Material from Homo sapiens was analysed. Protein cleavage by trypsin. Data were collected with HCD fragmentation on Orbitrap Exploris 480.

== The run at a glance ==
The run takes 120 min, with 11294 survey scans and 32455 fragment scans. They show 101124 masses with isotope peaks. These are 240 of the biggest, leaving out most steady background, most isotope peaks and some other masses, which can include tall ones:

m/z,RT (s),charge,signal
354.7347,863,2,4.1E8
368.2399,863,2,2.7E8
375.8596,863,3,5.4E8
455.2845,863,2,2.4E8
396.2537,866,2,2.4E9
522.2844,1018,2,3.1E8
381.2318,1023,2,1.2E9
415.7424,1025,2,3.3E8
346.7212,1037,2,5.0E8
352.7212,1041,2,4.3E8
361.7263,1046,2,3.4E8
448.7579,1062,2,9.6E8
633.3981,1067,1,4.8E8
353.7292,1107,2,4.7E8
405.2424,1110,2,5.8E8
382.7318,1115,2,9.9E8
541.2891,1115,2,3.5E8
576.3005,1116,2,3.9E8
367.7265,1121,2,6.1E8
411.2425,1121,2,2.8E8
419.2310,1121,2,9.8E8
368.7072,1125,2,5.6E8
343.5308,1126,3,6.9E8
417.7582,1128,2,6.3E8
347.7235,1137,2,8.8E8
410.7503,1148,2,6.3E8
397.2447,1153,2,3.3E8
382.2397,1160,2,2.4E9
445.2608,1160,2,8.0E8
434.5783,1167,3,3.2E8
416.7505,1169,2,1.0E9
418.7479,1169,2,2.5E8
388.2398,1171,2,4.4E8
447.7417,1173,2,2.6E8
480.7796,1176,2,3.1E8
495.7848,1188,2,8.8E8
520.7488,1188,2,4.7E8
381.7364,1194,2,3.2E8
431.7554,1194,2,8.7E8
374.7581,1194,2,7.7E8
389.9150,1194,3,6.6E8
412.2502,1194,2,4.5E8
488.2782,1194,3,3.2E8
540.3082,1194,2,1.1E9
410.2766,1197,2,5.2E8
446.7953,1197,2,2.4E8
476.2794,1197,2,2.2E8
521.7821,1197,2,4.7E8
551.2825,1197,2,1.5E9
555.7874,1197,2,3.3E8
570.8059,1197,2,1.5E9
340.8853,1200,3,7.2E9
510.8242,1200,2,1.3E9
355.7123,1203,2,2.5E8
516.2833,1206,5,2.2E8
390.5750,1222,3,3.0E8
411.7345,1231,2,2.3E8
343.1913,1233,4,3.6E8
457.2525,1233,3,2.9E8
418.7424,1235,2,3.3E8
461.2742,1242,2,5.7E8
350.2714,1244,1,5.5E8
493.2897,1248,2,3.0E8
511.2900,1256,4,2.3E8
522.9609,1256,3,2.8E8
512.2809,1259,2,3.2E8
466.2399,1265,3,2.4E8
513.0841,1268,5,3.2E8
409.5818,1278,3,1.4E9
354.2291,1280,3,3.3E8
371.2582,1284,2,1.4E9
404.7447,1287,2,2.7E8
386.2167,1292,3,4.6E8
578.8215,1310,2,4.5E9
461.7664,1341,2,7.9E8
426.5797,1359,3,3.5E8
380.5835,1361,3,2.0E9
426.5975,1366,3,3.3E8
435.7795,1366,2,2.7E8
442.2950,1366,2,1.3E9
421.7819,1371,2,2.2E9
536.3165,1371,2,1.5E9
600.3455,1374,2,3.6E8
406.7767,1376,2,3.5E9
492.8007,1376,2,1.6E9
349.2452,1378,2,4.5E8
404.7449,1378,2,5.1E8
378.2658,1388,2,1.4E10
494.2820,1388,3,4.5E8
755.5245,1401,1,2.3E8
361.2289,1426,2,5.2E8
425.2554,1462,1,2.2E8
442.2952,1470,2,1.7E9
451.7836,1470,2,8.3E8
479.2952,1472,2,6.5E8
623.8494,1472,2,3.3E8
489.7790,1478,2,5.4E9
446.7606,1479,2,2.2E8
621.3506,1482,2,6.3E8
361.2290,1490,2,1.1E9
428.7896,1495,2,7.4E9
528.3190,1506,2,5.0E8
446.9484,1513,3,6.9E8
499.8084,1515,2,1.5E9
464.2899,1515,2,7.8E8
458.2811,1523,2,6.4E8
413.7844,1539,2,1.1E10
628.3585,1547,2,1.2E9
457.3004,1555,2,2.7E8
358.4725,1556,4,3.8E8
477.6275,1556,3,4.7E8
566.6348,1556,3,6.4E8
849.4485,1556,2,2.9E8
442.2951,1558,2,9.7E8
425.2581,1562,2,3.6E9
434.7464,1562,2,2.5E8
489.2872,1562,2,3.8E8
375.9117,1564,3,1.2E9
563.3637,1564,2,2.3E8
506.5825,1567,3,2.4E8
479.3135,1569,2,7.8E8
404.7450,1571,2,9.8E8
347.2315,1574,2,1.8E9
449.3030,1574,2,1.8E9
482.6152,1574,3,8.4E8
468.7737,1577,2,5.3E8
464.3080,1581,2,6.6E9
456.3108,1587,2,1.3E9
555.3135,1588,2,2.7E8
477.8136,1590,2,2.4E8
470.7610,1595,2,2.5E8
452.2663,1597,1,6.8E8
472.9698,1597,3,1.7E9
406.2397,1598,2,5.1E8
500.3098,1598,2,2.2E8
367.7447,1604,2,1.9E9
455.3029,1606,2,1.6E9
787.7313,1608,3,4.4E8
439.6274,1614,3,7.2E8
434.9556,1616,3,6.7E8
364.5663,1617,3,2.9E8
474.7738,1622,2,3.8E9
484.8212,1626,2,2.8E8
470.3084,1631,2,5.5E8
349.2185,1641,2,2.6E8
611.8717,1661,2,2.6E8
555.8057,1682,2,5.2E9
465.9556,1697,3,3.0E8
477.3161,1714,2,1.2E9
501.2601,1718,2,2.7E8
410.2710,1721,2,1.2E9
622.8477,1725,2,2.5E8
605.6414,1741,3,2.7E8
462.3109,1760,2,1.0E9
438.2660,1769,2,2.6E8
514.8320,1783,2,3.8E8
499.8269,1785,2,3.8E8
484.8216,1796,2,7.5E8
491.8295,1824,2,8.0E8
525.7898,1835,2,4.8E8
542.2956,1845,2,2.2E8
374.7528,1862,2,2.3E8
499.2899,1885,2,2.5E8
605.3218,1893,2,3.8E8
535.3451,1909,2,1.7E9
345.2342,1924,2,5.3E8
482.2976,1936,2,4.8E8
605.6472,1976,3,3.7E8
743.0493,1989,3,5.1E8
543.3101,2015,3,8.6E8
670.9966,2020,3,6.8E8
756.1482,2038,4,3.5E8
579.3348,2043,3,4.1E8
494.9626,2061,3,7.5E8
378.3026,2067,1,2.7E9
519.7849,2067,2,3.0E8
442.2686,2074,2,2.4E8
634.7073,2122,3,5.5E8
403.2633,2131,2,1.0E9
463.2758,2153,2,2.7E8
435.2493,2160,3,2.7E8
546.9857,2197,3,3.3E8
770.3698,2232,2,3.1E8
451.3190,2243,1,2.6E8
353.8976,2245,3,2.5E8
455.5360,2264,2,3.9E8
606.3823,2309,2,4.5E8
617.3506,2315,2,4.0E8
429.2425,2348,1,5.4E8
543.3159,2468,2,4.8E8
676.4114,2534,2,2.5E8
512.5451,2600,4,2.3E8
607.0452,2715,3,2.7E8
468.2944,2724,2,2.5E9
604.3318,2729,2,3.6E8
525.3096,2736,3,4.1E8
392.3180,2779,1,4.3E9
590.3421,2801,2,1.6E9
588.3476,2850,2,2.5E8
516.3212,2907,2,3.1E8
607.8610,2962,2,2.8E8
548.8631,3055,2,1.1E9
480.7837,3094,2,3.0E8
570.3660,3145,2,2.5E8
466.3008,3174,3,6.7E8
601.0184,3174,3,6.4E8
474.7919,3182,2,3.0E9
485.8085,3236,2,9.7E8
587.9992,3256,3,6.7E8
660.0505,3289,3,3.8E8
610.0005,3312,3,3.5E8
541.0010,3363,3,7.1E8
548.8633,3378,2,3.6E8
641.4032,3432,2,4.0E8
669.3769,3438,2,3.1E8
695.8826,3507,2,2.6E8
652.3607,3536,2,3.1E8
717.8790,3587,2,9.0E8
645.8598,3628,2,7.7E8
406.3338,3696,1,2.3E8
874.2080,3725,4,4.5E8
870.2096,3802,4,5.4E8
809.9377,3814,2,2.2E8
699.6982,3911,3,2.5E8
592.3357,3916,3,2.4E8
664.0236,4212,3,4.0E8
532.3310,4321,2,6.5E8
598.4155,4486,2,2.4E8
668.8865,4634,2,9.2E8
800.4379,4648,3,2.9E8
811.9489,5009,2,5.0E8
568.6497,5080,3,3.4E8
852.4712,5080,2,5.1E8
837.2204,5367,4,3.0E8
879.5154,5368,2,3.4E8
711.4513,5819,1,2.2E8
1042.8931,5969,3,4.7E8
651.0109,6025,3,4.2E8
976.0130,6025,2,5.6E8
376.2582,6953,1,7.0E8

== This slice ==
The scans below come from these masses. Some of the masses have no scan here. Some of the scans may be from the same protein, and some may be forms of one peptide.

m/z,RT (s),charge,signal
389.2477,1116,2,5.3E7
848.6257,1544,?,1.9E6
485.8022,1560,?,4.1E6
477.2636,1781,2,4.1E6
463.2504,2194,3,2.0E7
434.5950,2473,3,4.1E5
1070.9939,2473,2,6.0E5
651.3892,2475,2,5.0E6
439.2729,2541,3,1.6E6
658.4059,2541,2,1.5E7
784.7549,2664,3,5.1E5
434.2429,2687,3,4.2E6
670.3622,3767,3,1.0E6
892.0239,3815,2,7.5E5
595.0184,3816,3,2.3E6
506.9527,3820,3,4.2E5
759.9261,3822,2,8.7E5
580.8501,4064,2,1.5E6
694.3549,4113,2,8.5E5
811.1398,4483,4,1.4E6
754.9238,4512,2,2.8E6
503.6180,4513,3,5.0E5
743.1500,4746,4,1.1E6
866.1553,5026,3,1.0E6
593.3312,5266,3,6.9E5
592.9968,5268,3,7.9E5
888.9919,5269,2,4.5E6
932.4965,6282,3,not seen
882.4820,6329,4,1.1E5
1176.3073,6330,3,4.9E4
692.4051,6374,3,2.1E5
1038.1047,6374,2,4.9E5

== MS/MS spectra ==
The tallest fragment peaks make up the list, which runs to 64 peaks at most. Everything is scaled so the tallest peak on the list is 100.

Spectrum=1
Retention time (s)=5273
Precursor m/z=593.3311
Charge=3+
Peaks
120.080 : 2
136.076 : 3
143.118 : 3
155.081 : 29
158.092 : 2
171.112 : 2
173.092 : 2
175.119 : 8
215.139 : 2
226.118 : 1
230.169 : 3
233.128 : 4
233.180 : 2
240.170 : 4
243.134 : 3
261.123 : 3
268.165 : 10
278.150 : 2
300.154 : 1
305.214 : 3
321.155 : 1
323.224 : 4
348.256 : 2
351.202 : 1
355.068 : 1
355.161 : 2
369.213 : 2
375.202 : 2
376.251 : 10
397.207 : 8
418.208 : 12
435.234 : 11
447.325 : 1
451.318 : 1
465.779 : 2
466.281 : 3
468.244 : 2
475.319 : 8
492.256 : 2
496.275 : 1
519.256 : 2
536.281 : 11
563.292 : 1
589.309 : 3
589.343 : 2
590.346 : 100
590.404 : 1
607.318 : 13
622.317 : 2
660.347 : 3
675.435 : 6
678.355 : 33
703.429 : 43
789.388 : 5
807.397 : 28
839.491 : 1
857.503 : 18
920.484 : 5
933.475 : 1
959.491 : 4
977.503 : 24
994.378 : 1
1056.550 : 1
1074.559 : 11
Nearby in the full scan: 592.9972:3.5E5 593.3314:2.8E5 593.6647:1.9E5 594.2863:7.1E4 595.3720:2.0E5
Peak labels:
b3 590.346
b4 703.429
y6 678.355
int(PG) 155.081
y7 807.397
y9 977.503
b6 857.503
y5 607.318
y3-NH3 418.208
y3 435.234
y4 536.281
y10 1074.559
int(IPG) 268.165
b1 376.251
y1 175.119
b2 475.319
int(PGLE) 397.207
a4 675.435
y8 920.484
y7-H2O 789.388
y9-H2O 959.491
int(PY-CO) 233.128
int(LE) 243.134
tag ion 305.214
int(GL-CO) 143.118
immonium Y 136.076
int(PY) 261.123
y6-H2O 660.347
y5-H2O 589.309
int(PGLEA) 468.244
a1 348.256
int(LE-CO) 215.139
y4-NH3 519.256
y1-NH3 158.092
int(AT) 173.092
int(GL) 171.112
y10-H2O 1056.550
y2-NH3 321.155
int(GLE) 300.154
a2 447.325
b6-H2O 839.491
Leading candidate: (tmtpro)-AVDIPGLEAATPYR picked at isotope +1
Est. probability: 0.99

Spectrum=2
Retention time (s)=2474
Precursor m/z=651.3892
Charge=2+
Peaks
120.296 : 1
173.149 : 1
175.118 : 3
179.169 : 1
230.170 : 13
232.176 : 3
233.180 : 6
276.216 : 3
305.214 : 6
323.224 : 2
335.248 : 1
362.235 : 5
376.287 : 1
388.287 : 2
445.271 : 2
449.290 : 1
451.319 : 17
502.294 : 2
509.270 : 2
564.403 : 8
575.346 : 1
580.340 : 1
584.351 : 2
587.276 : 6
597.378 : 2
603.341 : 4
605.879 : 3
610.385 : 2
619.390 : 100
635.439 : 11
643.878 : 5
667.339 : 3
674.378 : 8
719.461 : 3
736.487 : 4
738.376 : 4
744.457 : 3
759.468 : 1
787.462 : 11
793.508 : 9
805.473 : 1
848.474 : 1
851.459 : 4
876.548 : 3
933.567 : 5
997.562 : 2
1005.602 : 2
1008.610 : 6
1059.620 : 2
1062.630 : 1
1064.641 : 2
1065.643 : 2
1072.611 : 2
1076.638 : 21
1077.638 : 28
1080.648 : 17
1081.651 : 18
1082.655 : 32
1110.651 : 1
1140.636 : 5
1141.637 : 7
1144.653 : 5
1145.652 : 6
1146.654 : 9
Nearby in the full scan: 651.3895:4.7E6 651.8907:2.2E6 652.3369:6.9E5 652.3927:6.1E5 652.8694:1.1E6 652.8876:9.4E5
Peak labels:
precursor-CH4SO^2 619.390
y1 451.319
b6-CH4SO 787.462
y3 635.439
y5 793.508
b5-CH4SO 674.378
y2 564.403
tag ion 305.214
b1 362.235
b4-CH4SO 603.341
b5 738.376
y4 736.487
b6 851.459
y6-CH4SO 876.548
y4-NH3 719.461
b4 667.339
b2-CH4SO 445.271
b3-CH4SO 502.294
b2 509.270
Leading candidate: (tmtpro)-GM(ox)GTALK(tmtpro)
Est. probability: 0.99

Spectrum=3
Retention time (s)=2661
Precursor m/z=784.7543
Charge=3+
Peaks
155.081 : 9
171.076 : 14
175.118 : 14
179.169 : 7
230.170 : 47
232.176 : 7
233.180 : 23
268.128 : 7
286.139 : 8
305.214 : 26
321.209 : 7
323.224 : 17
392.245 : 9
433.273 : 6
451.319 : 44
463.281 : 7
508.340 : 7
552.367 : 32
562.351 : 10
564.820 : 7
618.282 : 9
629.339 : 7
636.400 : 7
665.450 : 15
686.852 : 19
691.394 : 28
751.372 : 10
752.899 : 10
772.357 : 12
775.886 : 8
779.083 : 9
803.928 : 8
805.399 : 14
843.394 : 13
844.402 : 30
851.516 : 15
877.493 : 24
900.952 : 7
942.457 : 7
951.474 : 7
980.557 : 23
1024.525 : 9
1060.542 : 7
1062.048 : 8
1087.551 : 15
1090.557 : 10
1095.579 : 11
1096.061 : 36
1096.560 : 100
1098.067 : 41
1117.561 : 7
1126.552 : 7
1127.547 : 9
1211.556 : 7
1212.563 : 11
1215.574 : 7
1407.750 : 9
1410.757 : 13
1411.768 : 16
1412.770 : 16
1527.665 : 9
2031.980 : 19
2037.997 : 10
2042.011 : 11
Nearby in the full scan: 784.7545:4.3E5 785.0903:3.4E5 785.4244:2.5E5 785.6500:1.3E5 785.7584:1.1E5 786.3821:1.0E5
Peak labels:
y1 451.319
y2 552.367
b9^2 844.402
tag ion 305.214
y6 980.557
b6^2 686.852
y5 851.516
y3 665.450
y7 1095.579
b7^2 751.372
precursor-NH3^3 779.083
b11-H2O^2 942.457
b5^2 629.339
b4^2 564.820
b11^2 951.474
b10^2 900.952
Leading candidate: (tmtpro)-NM(diox)NK(tmtpro)EDEGEITK(tmtpro)
Est. probability: 0.85

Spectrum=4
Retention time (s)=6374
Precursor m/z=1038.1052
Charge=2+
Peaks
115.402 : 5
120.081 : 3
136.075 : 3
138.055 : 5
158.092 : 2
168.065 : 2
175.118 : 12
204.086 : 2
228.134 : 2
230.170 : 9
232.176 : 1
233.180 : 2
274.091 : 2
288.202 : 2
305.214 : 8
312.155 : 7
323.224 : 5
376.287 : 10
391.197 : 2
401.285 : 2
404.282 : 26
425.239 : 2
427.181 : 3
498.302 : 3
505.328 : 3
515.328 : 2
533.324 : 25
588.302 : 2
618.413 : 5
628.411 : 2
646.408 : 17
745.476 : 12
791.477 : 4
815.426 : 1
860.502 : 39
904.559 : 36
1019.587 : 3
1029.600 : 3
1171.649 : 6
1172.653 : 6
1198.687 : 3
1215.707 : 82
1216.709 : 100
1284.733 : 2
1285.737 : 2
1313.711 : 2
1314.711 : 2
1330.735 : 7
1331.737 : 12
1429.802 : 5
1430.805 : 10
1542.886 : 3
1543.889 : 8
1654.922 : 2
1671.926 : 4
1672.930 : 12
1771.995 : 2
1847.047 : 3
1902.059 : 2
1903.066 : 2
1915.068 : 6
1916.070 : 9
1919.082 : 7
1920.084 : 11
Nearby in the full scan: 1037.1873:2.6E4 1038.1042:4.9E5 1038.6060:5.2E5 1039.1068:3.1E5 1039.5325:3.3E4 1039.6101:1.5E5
Peak labels:
y10 13C 1216.709
y10 1215.707
b5 860.502
y7 904.559
b1 404.282
b2 533.324
b3 646.408
b4 745.476
y1 175.118
a1 376.287
tag ion 305.214
int(VDP) 312.155
y11 1330.735
b8 13C 1172.653
b8 1171.649
y12 1429.802
a3 618.413
y14 1671.926
y6 791.477
y10-NH3 1198.687
y8 1019.587
y13 1542.886
immonium Y 136.075
precursor-NH3^2 1029.600
y4-NH3 498.302
int(DPVD) 427.181
a2 505.328
int(IVDP) 425.239
y1-NH3 158.092
y3 401.285
b9 13C 1285.737
y11-NH3 13C 1314.711
int(PVDIY) 588.302
y11-NH3 1313.711
int(LN) 228.134
int(YLN) 391.197
b9 1284.733
y5 628.411
y4 515.328
y2 288.202
Leading candidate: (tmtpro)-VEIVDPVDIYLNLLR
Est. probability: 0.99

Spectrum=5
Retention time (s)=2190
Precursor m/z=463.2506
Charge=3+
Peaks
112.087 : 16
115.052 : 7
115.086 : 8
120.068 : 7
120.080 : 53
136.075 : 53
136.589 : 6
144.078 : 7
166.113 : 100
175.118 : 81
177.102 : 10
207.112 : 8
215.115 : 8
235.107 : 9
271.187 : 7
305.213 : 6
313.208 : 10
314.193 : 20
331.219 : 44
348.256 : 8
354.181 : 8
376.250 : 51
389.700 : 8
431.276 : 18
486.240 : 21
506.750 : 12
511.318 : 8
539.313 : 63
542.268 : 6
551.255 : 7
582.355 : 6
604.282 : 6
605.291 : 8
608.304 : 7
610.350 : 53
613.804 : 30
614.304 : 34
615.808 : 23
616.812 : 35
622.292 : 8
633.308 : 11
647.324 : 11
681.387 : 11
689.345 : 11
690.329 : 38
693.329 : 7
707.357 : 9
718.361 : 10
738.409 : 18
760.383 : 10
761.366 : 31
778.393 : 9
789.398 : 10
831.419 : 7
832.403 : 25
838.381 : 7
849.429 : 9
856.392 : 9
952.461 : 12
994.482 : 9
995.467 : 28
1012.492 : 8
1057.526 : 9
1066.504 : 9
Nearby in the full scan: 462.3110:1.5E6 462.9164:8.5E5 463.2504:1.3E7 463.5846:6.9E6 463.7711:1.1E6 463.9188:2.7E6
Peak labels:
y2^2 166.113
y1 175.118
b2 539.313
b3 610.350
immonium F 120.080
immonium Y 136.075
b1 376.250
y2 331.219
y6-NH3 690.329
y7-NH3 761.366
y9-NH3 995.467
y8-NH3 832.403
y4-NH3 486.240
y2-NH3 314.193
b5 738.409
immonium R-NH3 112.087
y9^2 506.750
b4 681.387
y5-NH3 633.308
y6-H2O 689.345
y2-H2O 313.208
y7-H2O 760.383
y7 778.393
int(YA) 235.107
y6 707.357
b8 1057.526
y9-H2O 994.482
y8 849.429
a2 511.318
y3-NH3^2 215.115
y9 1012.492
int(YA-CO) 207.112
y6^2 354.181
a1 348.256
y7^2 389.700
y8-H2O 831.419
a3 582.355
tag ion 305.213
Leading candidate: (tmtpro)-AYAAGFGDRR
Est. probability: 0.99

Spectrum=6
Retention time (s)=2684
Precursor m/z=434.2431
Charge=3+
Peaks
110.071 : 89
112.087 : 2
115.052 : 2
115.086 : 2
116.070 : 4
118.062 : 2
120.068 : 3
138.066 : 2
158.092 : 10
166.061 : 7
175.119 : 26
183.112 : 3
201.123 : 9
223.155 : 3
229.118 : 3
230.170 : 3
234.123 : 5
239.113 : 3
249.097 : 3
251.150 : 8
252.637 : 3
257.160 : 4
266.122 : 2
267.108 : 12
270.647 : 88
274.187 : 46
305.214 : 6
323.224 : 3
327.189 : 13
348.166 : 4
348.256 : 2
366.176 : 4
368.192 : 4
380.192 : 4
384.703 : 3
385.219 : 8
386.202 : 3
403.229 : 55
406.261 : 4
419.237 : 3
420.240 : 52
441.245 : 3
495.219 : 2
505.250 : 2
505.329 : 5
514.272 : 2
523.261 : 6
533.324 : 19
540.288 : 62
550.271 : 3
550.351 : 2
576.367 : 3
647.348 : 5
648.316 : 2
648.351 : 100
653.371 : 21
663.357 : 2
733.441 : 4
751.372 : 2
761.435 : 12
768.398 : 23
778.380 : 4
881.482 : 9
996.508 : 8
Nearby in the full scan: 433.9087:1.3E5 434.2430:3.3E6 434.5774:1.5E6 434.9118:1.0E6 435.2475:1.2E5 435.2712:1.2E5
Peak labels:
b3 648.351
immonium H 110.071
y4^2 270.647
y4 540.288
y3 403.229
b1 420.240
y2 274.187
y1 175.119
y6 768.398
y5 653.371
b2 533.324
y5^2 327.189
b4 761.435
int(HE) 267.108
y1-NH3 158.092
y7 881.482
int(ID-CO) 201.123
y3-H2O 385.219
int(IH) 251.150
y4-NH3 523.261
tag ion 305.214
a2 505.329
a4 733.441
int(DIH) 366.176
int(IHE) 380.192
y2-NH3 257.160
int(HE-CO) 239.113
int(ID) 229.118
int(IH-CO) 223.155
int(HE-H2O) 249.097
y6^2 384.703
y7^2 441.245
y3-NH3 386.202
immonium R-NH3 112.087
int(DIHE) 495.219
y6-NH3 751.372
b6^2 514.272
Leading candidate: (tmtpro)-DIDIHEVR
Est. probability: 0.99

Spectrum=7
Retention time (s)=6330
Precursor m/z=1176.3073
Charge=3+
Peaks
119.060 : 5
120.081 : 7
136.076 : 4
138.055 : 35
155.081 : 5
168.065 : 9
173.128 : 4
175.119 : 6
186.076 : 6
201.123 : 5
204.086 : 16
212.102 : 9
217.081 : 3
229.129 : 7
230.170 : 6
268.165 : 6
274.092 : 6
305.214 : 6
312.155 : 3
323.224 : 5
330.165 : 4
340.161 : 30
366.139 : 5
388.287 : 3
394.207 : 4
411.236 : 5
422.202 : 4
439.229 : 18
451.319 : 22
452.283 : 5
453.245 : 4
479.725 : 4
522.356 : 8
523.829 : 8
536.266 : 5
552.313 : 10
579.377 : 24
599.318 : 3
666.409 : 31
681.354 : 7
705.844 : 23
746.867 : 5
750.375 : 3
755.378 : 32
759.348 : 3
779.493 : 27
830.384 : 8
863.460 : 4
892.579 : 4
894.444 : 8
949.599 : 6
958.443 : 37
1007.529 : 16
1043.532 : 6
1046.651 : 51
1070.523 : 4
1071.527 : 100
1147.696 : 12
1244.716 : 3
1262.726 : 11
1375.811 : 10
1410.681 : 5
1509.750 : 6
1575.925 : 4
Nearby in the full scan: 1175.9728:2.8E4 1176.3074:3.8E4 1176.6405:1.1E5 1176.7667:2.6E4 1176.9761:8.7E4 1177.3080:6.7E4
Peak labels:
b6 1071.527
y8 1046.651
b5 958.443
y4 666.409
int(PNQ) 340.161
y5 779.493
y3 579.377
y1 451.319
int(PNQV) 439.229
b6-CH4SO 1007.529
y9 1147.696
y10 1262.726
y11 1375.811
int(PNQVL) 552.313
int(PN) 212.102
y8^2 523.829
y2 522.356
b4 830.384
b5-CH4SO 894.444
int(PNQVLE) 681.354
immonium F 120.081
a6 1043.532
tag ion 305.214
y7 949.599
int(PGI) 268.165
b10 1509.750
int(SI) 201.123
b1 452.283
int(PG) 155.081
b9 1410.681
y13 1575.925
y6 892.579
int(SI-CO) 173.128
int(QLPN) 453.245
int(LES) 330.165
b3 759.348
int(ES) 217.081
int(LES-H2O) 312.155
b2 599.318
y10-H2O 1244.716
Leading candidate: (tmtpro)-FM(ox)C(cam)AQLPNQVLESISIIDTPGILSGAK(tmtpro)
Est. probability: 0.99

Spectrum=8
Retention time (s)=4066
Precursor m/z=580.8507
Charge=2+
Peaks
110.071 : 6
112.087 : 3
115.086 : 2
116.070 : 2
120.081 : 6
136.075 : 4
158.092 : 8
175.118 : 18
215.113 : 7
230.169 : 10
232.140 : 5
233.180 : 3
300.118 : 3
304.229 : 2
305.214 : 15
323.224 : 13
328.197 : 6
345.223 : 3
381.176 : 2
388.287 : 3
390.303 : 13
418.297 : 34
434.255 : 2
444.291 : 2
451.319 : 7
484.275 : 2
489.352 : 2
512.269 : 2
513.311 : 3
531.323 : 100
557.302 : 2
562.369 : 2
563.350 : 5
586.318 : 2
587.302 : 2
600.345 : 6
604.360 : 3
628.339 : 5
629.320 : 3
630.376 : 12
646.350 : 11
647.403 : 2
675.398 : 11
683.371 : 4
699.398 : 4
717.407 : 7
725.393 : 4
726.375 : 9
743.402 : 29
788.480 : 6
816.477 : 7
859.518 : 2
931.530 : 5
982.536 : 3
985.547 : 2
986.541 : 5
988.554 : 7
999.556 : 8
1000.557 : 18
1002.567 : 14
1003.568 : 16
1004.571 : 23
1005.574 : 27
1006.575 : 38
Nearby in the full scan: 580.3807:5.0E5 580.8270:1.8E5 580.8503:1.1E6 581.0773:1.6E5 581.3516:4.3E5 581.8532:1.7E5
Peak labels:
y5 531.323
b1 418.297
y7 743.402
y1 175.118
tag ion 305.214
a1 390.303
b3 630.376
y6 646.350
y7-NH3 726.375
y1-NH3 158.092
b4 717.407
b5 816.477
y2-NH3 215.113
y3-NH3 328.197
a5 788.480
y6-H2O 628.339
y2 232.140
y7-H2O 725.393
b4-H2O 699.398
immonium R-NH3 112.087
y6-NH3 629.320
y5-H2O 513.311
int(PN(deam)S) 300.118
y3 345.223
int(PN(deam)SVL) 512.269
y4 444.291
Leading candidate: (tmtpro)-LPN(deam)SVLGR
Est. probability: 0.99

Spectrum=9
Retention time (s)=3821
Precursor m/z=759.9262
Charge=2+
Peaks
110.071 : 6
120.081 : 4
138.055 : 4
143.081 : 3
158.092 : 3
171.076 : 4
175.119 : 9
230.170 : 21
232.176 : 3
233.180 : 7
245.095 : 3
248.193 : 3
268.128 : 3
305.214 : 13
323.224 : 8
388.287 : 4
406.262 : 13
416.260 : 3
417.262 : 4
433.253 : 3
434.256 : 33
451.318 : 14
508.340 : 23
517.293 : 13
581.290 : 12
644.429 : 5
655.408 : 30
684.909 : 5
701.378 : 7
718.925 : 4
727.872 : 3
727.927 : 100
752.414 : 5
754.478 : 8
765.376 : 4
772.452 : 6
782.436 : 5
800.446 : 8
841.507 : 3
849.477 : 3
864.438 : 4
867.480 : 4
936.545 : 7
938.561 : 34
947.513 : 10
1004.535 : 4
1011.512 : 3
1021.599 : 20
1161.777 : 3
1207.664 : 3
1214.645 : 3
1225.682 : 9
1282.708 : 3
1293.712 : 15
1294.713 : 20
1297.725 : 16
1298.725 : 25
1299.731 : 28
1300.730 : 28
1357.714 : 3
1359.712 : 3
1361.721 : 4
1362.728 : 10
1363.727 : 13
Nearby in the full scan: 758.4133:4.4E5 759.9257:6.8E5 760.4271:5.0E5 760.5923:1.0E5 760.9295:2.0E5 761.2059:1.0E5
Peak labels:
precursor-CH4SO^2 727.927
y6 938.561
b1 434.256
y3 655.408
y2 508.340
y7-CH4SO 1021.599
y1 451.318
b2-CH4SO 517.293
tag ion 305.214
a1 406.262
b2 581.290
b6-CH4SO 947.513
b5-CH4SO 800.446
y4 754.478
b4-CH4SO 701.378
b5 864.438
b7-CH4SO 1004.535
b4 765.376
immonium F 120.081
b6 1011.512
y5 841.507
Leading candidate: (tmtpro)-EM(ox)PSVFGK(tmtpro)
Est. probability: 0.99

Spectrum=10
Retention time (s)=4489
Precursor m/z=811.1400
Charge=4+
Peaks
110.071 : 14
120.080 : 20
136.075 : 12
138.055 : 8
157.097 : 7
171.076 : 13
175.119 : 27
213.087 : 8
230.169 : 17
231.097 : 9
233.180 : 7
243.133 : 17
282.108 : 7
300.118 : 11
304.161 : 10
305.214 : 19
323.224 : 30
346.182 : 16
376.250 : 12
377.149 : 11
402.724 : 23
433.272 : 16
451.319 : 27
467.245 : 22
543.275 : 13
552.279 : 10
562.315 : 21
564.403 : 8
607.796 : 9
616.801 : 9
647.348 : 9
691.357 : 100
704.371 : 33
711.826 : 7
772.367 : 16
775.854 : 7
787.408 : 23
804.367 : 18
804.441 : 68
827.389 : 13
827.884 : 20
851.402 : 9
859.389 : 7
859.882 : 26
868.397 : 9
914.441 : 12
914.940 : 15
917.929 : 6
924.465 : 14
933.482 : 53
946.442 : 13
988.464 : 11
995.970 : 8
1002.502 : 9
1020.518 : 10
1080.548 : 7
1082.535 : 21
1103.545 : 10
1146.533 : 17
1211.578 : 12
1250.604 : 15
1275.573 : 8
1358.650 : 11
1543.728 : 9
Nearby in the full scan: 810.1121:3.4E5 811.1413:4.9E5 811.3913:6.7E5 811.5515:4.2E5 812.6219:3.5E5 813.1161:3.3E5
Peak labels:
b3 691.357
b4 804.441
b5 933.482
y6 704.371
y1 175.119
y16-NH3^2 859.882
b4-NH3 787.408
b2 562.315
y10-CH4SO 1082.535
immonium F 120.080
tag ion 305.214
y15^2 804.367
y10 1146.533
int(EL) 243.133
b1 433.272
y15-CH4SO^2 772.367
b8 1250.604
y18-CH4SO^2 13C 914.940
y8-CH4SO 924.465
immonium H 110.071
y18^2 946.442
y11-CH4SO 1211.578
y18-CH4SO^2 914.441
y12-CH4SO 1358.650
y8 988.464
b6 1020.518
b7-H2O 1103.545
y2 304.161
y5 647.348
int(TE) 231.097
y16^2 868.397
b6-H2O 1002.502
y7 851.402
y15-CH4SO 1543.728
y11 1275.573
y19^2 995.970
int(TE-H2O) 213.087
y14^2 775.854
int(VG) 157.097
y16-H2O^2 859.389
y12^2 711.826
y17^2 917.929
Leading candidate: (tmtpro)-QEELESTEVGVQGGAFEGTHM(ox)GPFVER picked at isotope +1
Est. probability: 0.99

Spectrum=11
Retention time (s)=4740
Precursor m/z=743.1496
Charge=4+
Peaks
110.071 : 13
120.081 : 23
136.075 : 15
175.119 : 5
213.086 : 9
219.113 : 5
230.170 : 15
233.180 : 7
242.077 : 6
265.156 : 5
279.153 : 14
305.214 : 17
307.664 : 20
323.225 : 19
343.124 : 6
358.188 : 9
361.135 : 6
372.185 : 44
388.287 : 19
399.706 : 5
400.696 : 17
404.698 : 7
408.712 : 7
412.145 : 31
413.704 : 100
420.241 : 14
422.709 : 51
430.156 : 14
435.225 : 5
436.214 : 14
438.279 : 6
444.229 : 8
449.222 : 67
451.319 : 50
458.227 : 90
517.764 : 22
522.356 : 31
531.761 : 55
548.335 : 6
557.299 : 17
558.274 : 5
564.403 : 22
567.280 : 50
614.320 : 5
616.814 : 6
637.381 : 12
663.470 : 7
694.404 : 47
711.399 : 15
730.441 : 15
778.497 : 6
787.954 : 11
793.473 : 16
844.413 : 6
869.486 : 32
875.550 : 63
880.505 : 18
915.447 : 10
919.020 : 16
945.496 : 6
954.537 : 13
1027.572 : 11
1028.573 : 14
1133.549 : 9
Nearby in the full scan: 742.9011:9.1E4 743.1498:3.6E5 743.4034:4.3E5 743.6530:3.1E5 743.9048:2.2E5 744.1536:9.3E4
Peak labels:
b5-H2O^2 413.704
b6^2 458.227
b6-H2O^2 449.222
b7^2 531.761
b5^2 422.709
y1 451.319
b8^2 567.280
y4 694.404
b4^2 372.185
y10^2 869.486
y2 522.356
immonium F 120.081
b3^2 307.664
y6 880.505
b2 557.299
tag ion 305.214
y5 793.473
y11^2 919.020
immonium Y 136.075
int(YDK(tmtpro)) 711.399
y8^2 730.441
b1 420.241
y7 13C 1028.573
b2^2 279.153
y12^2 954.537
immonium H 110.071
y3 637.381
y9^2 787.954
y7 1027.572
b6 915.447
b8 1133.549
b5 844.413
b9^2 616.814
int(DK(tmtpro)) 548.335
b3 614.320
b8-H2O^2 558.274
int(AF) 219.113
Leading candidate: (tmtpro)-DHGETAFAVYDK(tmtpro)FSVGDAK(tmtpro)
Est. probability: 0.99

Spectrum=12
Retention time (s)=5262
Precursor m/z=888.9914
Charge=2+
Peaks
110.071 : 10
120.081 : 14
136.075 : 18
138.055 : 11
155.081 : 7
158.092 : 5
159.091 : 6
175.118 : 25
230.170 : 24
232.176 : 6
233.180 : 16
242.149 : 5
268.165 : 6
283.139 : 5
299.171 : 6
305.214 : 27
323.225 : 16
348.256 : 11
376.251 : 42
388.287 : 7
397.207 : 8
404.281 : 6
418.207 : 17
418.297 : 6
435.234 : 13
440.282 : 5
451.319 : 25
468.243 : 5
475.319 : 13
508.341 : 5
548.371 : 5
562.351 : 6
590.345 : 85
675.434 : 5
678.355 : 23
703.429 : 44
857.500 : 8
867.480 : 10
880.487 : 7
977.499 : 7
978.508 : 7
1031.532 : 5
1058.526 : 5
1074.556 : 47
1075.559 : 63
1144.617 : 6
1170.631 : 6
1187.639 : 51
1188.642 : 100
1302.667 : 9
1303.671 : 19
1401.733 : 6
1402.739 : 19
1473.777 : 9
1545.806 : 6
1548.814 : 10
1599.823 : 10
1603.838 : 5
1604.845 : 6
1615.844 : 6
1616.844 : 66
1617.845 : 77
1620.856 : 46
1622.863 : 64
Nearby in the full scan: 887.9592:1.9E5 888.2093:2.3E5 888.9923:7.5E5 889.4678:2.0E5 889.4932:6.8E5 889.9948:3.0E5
Peak labels:
b3 590.345
y10 13C 1075.559
y11 1187.639
y10 1074.556
b4 703.429
b1 376.251
tag ion 305.214
y1 175.118
y6 678.355
immonium Y 136.075
y3-NH3 418.207
b2 475.319
y3 435.234
a1 348.256
y12 1302.667
int(PGLE) 397.207
b6 857.500
y9 13C 978.508
precursor-NH3^2 880.487
y9 977.499
y13 1401.733
a3 562.351
int(IPG) 268.165
int(PGLEA) 468.243
a4 675.434
y1-NH3 158.092
Leading candidate: (tmtpro)-AVDIPGLEAATPYR
Est. probability: 0.99

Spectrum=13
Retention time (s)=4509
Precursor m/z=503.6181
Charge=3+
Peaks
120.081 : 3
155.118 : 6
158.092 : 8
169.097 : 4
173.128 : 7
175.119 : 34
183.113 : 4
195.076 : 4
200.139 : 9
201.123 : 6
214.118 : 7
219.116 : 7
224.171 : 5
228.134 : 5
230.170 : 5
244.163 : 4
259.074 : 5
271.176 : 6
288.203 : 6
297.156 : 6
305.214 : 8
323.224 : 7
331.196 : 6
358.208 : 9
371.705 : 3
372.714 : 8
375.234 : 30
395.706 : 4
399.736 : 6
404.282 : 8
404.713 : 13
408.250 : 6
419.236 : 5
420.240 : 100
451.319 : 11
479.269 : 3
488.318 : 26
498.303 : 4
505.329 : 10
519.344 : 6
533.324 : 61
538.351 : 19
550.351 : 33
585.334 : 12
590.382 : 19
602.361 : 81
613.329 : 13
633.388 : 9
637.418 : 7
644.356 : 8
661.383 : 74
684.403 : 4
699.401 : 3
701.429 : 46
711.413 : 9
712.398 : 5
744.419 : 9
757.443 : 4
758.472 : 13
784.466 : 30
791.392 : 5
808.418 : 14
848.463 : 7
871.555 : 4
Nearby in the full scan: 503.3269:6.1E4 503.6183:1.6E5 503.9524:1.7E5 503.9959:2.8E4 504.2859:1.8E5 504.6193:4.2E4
Peak labels:
b1 420.240
y5 602.361
b3 661.383
b2 533.324
y6 701.429
y1 175.119
y7-CH4SO 784.466
y3 375.234
y4 488.318
b4 808.418
y5-NH3 585.334
a2 505.329
int(NI-CO) 200.139
a3 633.388
y3-NH3 358.208
b4-CH4SO 744.419
y1-NH3 158.092
tag ion 305.214
b3-NH3 644.356
int(IS-CO) 173.128
y7 848.463
int(VN) 214.118
int(IS) 201.123
y2 288.203
y2-NH3 271.176
b4-NH3 791.392
int(NI) 228.134
int(IS-H2O) 183.113
y6-NH3 684.403
Leading candidate: (tmtpro)-DLQM(ox)VNISLR
Est. probability: 0.99

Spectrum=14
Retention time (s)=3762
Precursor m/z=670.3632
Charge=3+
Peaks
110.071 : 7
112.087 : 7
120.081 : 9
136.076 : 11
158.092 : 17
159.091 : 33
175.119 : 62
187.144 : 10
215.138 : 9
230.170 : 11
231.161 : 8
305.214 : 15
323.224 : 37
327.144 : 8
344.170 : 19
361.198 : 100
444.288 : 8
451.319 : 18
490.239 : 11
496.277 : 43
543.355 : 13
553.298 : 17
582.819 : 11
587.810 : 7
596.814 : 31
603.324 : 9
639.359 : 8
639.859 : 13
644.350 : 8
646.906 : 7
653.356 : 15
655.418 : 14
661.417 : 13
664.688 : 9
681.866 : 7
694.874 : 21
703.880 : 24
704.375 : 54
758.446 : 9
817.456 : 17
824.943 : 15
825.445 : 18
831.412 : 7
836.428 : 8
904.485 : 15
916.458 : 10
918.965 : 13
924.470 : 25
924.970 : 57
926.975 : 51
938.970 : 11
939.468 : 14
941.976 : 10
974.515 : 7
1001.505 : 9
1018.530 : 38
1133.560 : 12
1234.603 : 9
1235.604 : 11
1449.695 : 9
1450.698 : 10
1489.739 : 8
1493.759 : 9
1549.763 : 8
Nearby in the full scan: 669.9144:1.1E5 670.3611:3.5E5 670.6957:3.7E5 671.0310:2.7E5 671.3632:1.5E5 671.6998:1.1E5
Peak labels:
y2 361.198
y1 175.119
y5 704.375
b6^2 496.277
y8 1018.530
immonium W 159.091
b8^2 596.814
b10^2 703.880
b10-H2O^2 694.874
y2-NH3 344.170
b12^2 13C 825.445
y1-NH3 158.092
y6 817.456
b7^2 553.298
y7 904.485
tag ion 305.214
b12^2 824.943
b9^2 653.356
b2-NH3 543.355
y9 1133.560
y3 490.239
y10 13C 1235.604
int(IT-CO) 187.144
y12 13C 1450.698
int(IT) 215.138
y8-NH3 1001.505
y12 1449.695
y10 1234.603
precursor-NH3^3 664.688
b4-NH3 758.446
y4 603.324
b1^2 231.161
b9-H2O^2 644.350
immonium R-NH3 112.087
b6-NH3 974.515
b8-H2O^2 587.810
Leading candidate: (tmtpro)-RVSQTDNSITLEWR
Est. probability: 0.99

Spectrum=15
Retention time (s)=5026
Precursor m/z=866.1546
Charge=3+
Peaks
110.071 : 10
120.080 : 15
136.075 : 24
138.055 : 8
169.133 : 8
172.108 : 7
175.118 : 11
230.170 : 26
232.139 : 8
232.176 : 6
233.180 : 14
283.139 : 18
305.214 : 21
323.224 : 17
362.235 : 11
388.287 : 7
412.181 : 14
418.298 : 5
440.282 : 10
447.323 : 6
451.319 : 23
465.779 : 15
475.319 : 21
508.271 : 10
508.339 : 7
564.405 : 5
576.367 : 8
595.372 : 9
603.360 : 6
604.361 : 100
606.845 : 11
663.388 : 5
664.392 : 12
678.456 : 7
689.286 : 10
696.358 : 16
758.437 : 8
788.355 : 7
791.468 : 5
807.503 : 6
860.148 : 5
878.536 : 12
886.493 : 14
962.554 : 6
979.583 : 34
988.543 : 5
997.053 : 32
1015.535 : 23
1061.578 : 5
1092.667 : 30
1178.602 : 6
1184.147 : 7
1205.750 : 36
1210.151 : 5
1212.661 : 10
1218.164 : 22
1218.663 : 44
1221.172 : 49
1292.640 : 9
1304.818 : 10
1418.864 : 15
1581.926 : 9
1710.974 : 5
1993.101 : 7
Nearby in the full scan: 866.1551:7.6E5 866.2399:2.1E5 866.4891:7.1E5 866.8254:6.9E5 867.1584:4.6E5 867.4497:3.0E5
Peak labels:
b3 604.361
y8 1205.750
y6 979.583
y15^2 997.053
y7 1092.667
immonium Y 136.075
b7 1015.535
tag ion 305.214
b2 475.319
int(PGQ) 283.139
y10 1418.864
int(EPGQ) 412.181
b6 886.493
y5 878.536
y1 175.118
b1 362.235
int(PGQEYN) 689.286
y9 1304.818
y11 1581.926
b9 1292.640
a3 576.367
b5 758.437
y2 232.139
y15 1993.101
a2 447.323
b8 1178.602
y4 807.503
y6-NH3 962.554
precursor-H2O^3 860.148
y12 1710.974
y11^2 791.468
y15-NH3^2 988.543
y16^2 1061.578
Leading candidate: (tmtpro)-GLEPGQEYNVLLTAE(me)K(tmtpro)GR
Est. probability: 0.80

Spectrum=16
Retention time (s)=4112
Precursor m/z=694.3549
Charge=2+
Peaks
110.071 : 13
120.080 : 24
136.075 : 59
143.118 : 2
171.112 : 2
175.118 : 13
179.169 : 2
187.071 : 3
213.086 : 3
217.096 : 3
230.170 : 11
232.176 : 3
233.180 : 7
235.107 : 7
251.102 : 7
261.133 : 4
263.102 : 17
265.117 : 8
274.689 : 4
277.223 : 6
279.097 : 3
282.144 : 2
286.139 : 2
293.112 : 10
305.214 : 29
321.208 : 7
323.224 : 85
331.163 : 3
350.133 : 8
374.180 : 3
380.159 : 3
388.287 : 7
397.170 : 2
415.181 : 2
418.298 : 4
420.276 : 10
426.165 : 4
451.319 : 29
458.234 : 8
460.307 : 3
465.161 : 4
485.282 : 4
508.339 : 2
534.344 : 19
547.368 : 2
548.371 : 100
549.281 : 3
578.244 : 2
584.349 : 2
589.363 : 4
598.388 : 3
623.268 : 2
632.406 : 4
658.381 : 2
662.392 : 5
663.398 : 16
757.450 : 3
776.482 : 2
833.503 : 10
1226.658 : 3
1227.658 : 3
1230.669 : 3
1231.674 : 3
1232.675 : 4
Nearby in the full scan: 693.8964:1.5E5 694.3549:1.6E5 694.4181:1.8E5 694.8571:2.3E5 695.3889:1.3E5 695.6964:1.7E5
Peak labels:
y2 548.371
immonium Y 136.075
tag ion 305.214
y1 451.319
immonium F 120.080
b2 263.102
y3 663.398
int(YE) 293.112
y5 833.503
int(YEG) 350.133
int(YE-CO) 265.117
a2 235.107
int(DY-CO) 251.102
int(DYEG) 465.161
b3 426.165
int(DP) 213.086
int(EG) 187.071
int(DY) 279.097
int(GL-CO) 143.118
int(GLD) 286.139
y4 776.482
int(GL) 171.112
int(EGLD) 415.181
Leading candidate: FDYEGLDPK(tmtpro)
Est. probability: 0.99

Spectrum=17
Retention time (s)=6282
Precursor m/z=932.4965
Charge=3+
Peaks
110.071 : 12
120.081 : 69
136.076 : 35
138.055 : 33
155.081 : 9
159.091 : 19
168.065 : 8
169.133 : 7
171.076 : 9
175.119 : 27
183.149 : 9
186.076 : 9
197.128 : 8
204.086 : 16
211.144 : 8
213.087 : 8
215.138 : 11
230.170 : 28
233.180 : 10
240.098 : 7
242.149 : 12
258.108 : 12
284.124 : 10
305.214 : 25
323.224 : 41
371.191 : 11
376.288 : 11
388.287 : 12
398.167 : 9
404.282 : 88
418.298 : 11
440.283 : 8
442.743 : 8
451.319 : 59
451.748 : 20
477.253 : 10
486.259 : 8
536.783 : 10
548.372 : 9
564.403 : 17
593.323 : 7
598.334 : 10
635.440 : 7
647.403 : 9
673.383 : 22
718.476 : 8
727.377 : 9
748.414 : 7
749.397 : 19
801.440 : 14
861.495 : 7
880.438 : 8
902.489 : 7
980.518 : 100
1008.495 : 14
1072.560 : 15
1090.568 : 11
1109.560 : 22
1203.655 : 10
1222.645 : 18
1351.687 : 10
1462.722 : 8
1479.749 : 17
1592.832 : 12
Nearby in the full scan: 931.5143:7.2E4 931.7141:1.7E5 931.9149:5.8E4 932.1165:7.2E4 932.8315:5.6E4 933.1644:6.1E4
Peak labels:
y8 980.518
b1 404.282
immonium F 120.081
immonium Y 136.076
y1 175.119
tag ion 305.214
y9 1109.560
b4 673.383
y10 1222.645
y12 1479.749
b8-H2O 1072.560
b5 801.440
y13 1592.832
int(QE) 258.108
int(IQ) 242.149
int(IQE) 371.191
b8 1090.568
int(TI) 215.138
a1 376.288
b9 1203.655
int(EPG) 284.124
y11 1351.687
y4 598.334
int(PGDQ) 398.167
y5 727.377
int(PG) 155.081
int(TI-H2O) 197.128
y12-NH3 1462.722
b6 902.489
int(QE-H2O) 240.098
Leading candidate: (tmtpro)-VPGDQTSTIIQELEPGVEYFIR
Est. probability: 0.99
Likely interfering peptide: (tmtpro)-SDLEMQYETLQEELM(ox)ALK(tmtpro), 3+, precursor 932.48. Ions: y1 451.319, y2 564.403, y3 635.440, b4 749.397, b5 880.438, b6 1008.495

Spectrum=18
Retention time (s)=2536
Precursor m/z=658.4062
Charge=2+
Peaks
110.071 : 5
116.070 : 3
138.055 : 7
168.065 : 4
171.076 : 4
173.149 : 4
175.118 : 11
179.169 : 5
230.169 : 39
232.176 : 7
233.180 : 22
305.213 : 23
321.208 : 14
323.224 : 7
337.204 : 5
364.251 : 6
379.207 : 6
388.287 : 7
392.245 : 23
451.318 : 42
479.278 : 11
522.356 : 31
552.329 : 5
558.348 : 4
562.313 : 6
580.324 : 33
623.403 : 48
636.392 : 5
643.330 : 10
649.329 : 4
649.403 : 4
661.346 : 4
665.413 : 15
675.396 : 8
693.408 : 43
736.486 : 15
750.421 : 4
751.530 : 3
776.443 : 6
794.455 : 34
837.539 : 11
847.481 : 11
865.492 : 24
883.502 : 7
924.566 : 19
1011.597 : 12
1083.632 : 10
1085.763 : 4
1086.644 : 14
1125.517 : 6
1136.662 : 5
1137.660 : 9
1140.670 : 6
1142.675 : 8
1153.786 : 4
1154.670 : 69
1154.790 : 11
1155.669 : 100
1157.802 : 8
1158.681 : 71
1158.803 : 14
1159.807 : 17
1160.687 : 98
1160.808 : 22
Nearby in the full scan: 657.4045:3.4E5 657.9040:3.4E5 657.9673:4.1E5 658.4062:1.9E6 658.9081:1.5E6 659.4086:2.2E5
Peak labels:
y3 623.403
b4 693.408
y1 451.318
b5 794.455
b3 580.324
y2 522.356
b6 865.492
tag ion 305.213
b1 392.245
y6 924.566
a4 665.413
y4 736.486
b6-H2O 847.481
b2 479.278
y5 837.539
b4-H2O 675.396
b5-H2O 776.443
b3-H2O 562.313
a1 364.251
a3 552.329
precursor-H2O^2 649.403
Leading candidate: (tmtpro)-SSTITAK(tmtpro)
Est. probability: 0.99

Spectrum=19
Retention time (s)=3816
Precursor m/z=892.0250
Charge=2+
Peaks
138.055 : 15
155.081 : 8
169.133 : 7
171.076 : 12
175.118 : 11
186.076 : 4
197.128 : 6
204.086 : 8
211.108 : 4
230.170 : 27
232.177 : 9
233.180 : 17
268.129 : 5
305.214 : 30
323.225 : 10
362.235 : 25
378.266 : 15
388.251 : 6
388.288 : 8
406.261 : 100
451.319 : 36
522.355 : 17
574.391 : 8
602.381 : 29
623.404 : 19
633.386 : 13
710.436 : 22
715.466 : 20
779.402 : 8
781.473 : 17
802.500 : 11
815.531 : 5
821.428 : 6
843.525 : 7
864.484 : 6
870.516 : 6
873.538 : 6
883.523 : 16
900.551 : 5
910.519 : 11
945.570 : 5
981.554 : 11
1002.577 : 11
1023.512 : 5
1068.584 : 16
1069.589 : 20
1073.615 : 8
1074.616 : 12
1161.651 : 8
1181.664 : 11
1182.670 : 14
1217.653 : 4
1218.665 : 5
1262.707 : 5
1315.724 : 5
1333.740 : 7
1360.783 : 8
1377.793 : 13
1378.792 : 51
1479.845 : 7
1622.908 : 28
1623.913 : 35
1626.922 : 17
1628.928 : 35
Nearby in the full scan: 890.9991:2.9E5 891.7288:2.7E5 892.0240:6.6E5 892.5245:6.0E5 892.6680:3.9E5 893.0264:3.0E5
Peak labels:
b1 406.261
y1 451.319
tag ion 305.214
b3 602.381
y4 710.436
b4 715.466
y8 13C 1069.589
y3 623.404
y2 522.355
y5 781.473
y8 1068.584
a1 378.266
y9 13C 1182.670
y11 1377.793
b7 1002.577
y7 981.554
y6 910.519
y9 1181.664
b5 802.500
a3 574.391
b8 1073.615
int(PV-CO) 169.133
b6 873.538
int(PV) 197.128
Leading candidate: (tmtpro)-TPVLSAEASTAK(tmtpro)
Est. probability: 0.99

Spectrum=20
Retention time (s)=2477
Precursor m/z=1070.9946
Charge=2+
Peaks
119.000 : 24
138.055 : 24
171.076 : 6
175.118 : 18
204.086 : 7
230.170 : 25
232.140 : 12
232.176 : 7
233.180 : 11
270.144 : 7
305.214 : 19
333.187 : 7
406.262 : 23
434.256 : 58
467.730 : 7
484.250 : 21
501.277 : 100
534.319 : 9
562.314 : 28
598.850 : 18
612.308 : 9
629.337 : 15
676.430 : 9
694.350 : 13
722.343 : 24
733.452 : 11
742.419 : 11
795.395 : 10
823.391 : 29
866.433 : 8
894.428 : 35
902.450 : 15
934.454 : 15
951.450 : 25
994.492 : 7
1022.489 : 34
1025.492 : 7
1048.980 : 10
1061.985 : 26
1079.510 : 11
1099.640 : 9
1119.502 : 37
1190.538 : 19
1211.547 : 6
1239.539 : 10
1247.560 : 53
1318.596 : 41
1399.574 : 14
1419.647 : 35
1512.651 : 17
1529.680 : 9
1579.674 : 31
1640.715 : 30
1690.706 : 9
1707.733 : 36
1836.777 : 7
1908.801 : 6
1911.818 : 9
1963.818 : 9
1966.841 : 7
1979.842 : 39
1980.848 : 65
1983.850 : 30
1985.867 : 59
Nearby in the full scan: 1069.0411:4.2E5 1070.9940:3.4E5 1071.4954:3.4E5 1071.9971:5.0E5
Peak labels:
y5 501.277
b1 434.256
y12 1247.560
y13 1318.596
y10 1119.502
y16 1707.733
b5 894.428
y14 1419.647
b7 1022.489
y15 1579.674
b12 1640.715
b4 823.391
b2 562.314
precursor-H2O^2 1061.985
b6 951.450
b3 722.343
a1 406.262
y5-NH3 484.250
tag ion 305.214
y11 1190.538
y1 175.118
b11 1512.651
y8 902.450
y6 629.337
b10 1399.574
a3 694.350
y2 232.140
y7 742.419
b8 1079.510
a4 795.395
b9 1239.539
y6-NH3 612.308
a2 534.319
y16-NH3 1690.706
a5 866.433
y3 333.187
a7 994.492
int(PAT) 270.144
a9 1211.547
Leading candidate: (tmtpro)-EQC(cam)TAGAGC(cam)C(cam)LQPATGR
Est. probability: 0.99

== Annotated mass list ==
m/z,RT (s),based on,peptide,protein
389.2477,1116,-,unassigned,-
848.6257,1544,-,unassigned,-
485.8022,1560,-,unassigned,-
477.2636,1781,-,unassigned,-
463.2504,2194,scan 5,(tmtpro)-AYAAGFGDRR,TNC
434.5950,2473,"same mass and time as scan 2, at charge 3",(tmtpro)-GM(ox)GTALK(tmtpro),PHB2
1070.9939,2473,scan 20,(tmtpro)-EQC(cam)TAGAGC(cam)C(cam)LQPATGR,TNC
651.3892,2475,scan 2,(tmtpro)-GM(ox)GTALK(tmtpro),PHB2
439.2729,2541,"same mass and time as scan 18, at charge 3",(tmtpro)-SSTITAK(tmtpro),TNC
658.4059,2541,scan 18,(tmtpro)-SSTITAK(tmtpro),TNC
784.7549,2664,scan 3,(tmtpro)-NM(diox)NK(tmtpro)EDEGEITK(tmtpro),TNC
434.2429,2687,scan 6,(tmtpro)-DIDIHEVR,HNRNPU
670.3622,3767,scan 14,(tmtpro)-RVSQTDNSITLEWR,TNC
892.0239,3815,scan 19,(tmtpro)-TPVLSAEASTAK(tmtpro),TNC
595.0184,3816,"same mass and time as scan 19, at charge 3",(tmtpro)-TPVLSAEASTAK(tmtpro),TNC
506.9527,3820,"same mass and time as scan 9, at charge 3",(tmtpro)-EM(ox)PSVFGK(tmtpro),EHD2 (or a close relative)
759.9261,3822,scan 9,(tmtpro)-EM(ox)PSVFGK(tmtpro),EHD2 (or a close relative)
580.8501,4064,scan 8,(tmtpro)-LPN(deam)SVLGR,EHD2
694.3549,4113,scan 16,FDYEGLDPK(tmtpro),PGM5
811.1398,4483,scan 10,(tmtpro)-QEELESTEVGVQGGAFEGTHM(ox)GPFVER picked at isotope +1,EHD2
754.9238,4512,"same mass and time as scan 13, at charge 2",(tmtpro)-DLQM(ox)VNISLR,PHB2
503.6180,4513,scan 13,(tmtpro)-DLQM(ox)VNISLR,PHB2
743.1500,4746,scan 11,(tmtpro)-DHGETAFAVYDK(tmtpro)FSVGDAK(tmtpro),TNC
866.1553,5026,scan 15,(tmtpro)-GLEPGQEYNVLLTAE(me)K(tmtpro)GR (uncertain),"TNC, if the peptide is right"
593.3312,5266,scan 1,(tmtpro)-AVDIPGLEAATPYR picked at isotope +1,TNC
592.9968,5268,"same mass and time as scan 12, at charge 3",(tmtpro)-AVDIPGLEAATPYR,TNC
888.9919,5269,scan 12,(tmtpro)-AVDIPGLEAATPYR,TNC
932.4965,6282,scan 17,(tmtpro)-VPGDQTSTIIQELEPGVEYFIR,TNC
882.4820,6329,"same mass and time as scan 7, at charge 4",(tmtpro)-FM(ox)C(cam)AQLPNQVLESISIIDTPGILSGAK(tmtpro),EHD2
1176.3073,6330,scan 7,(tmtpro)-FM(ox)C(cam)AQLPNQVLESISIIDTPGILSGAK(tmtpro),EHD2
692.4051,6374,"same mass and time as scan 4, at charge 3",(tmtpro)-VEIVDPVDIYLNLLR,PGM5
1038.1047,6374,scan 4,(tmtpro)-VEIVDPVDIYLNLLR,PGM5

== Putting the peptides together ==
- Scans 1, 3, 5, 11, 12, 14, 17, 18, 19 and 20: 9 peptides of Tenascin (TNC, P24821). These scans cover residues 138-154, 670-691, 748-759, 901-914, 1401-1414, 1426-1437, 1876-1882, 2042-2051 and 2078-2096 of its 2201 residues. Scan 15 may belong here too.
- Scans 2 and 13: 2 peptides of Prohibitin-2 (PHB2, Q99623). These scans cover residues 18-24 and 98-107 of its 299 residues.
- Scans 4 and 16: 2 peptides of Phosphoglucomutase-like protein 5 (PGM5, Q15124). These scans cover residues 191-205 and 433-441 of its 567 residues.
- Scans 7, 8, 9 and 10: 4 peptides of EH domain-containing protein 2 (EHD2, Q9NZN4). These scans cover residues 136-162, 317-324, 399-425 and 481-488 of its 543 residues. 1 of the peptides could also come from a close relative.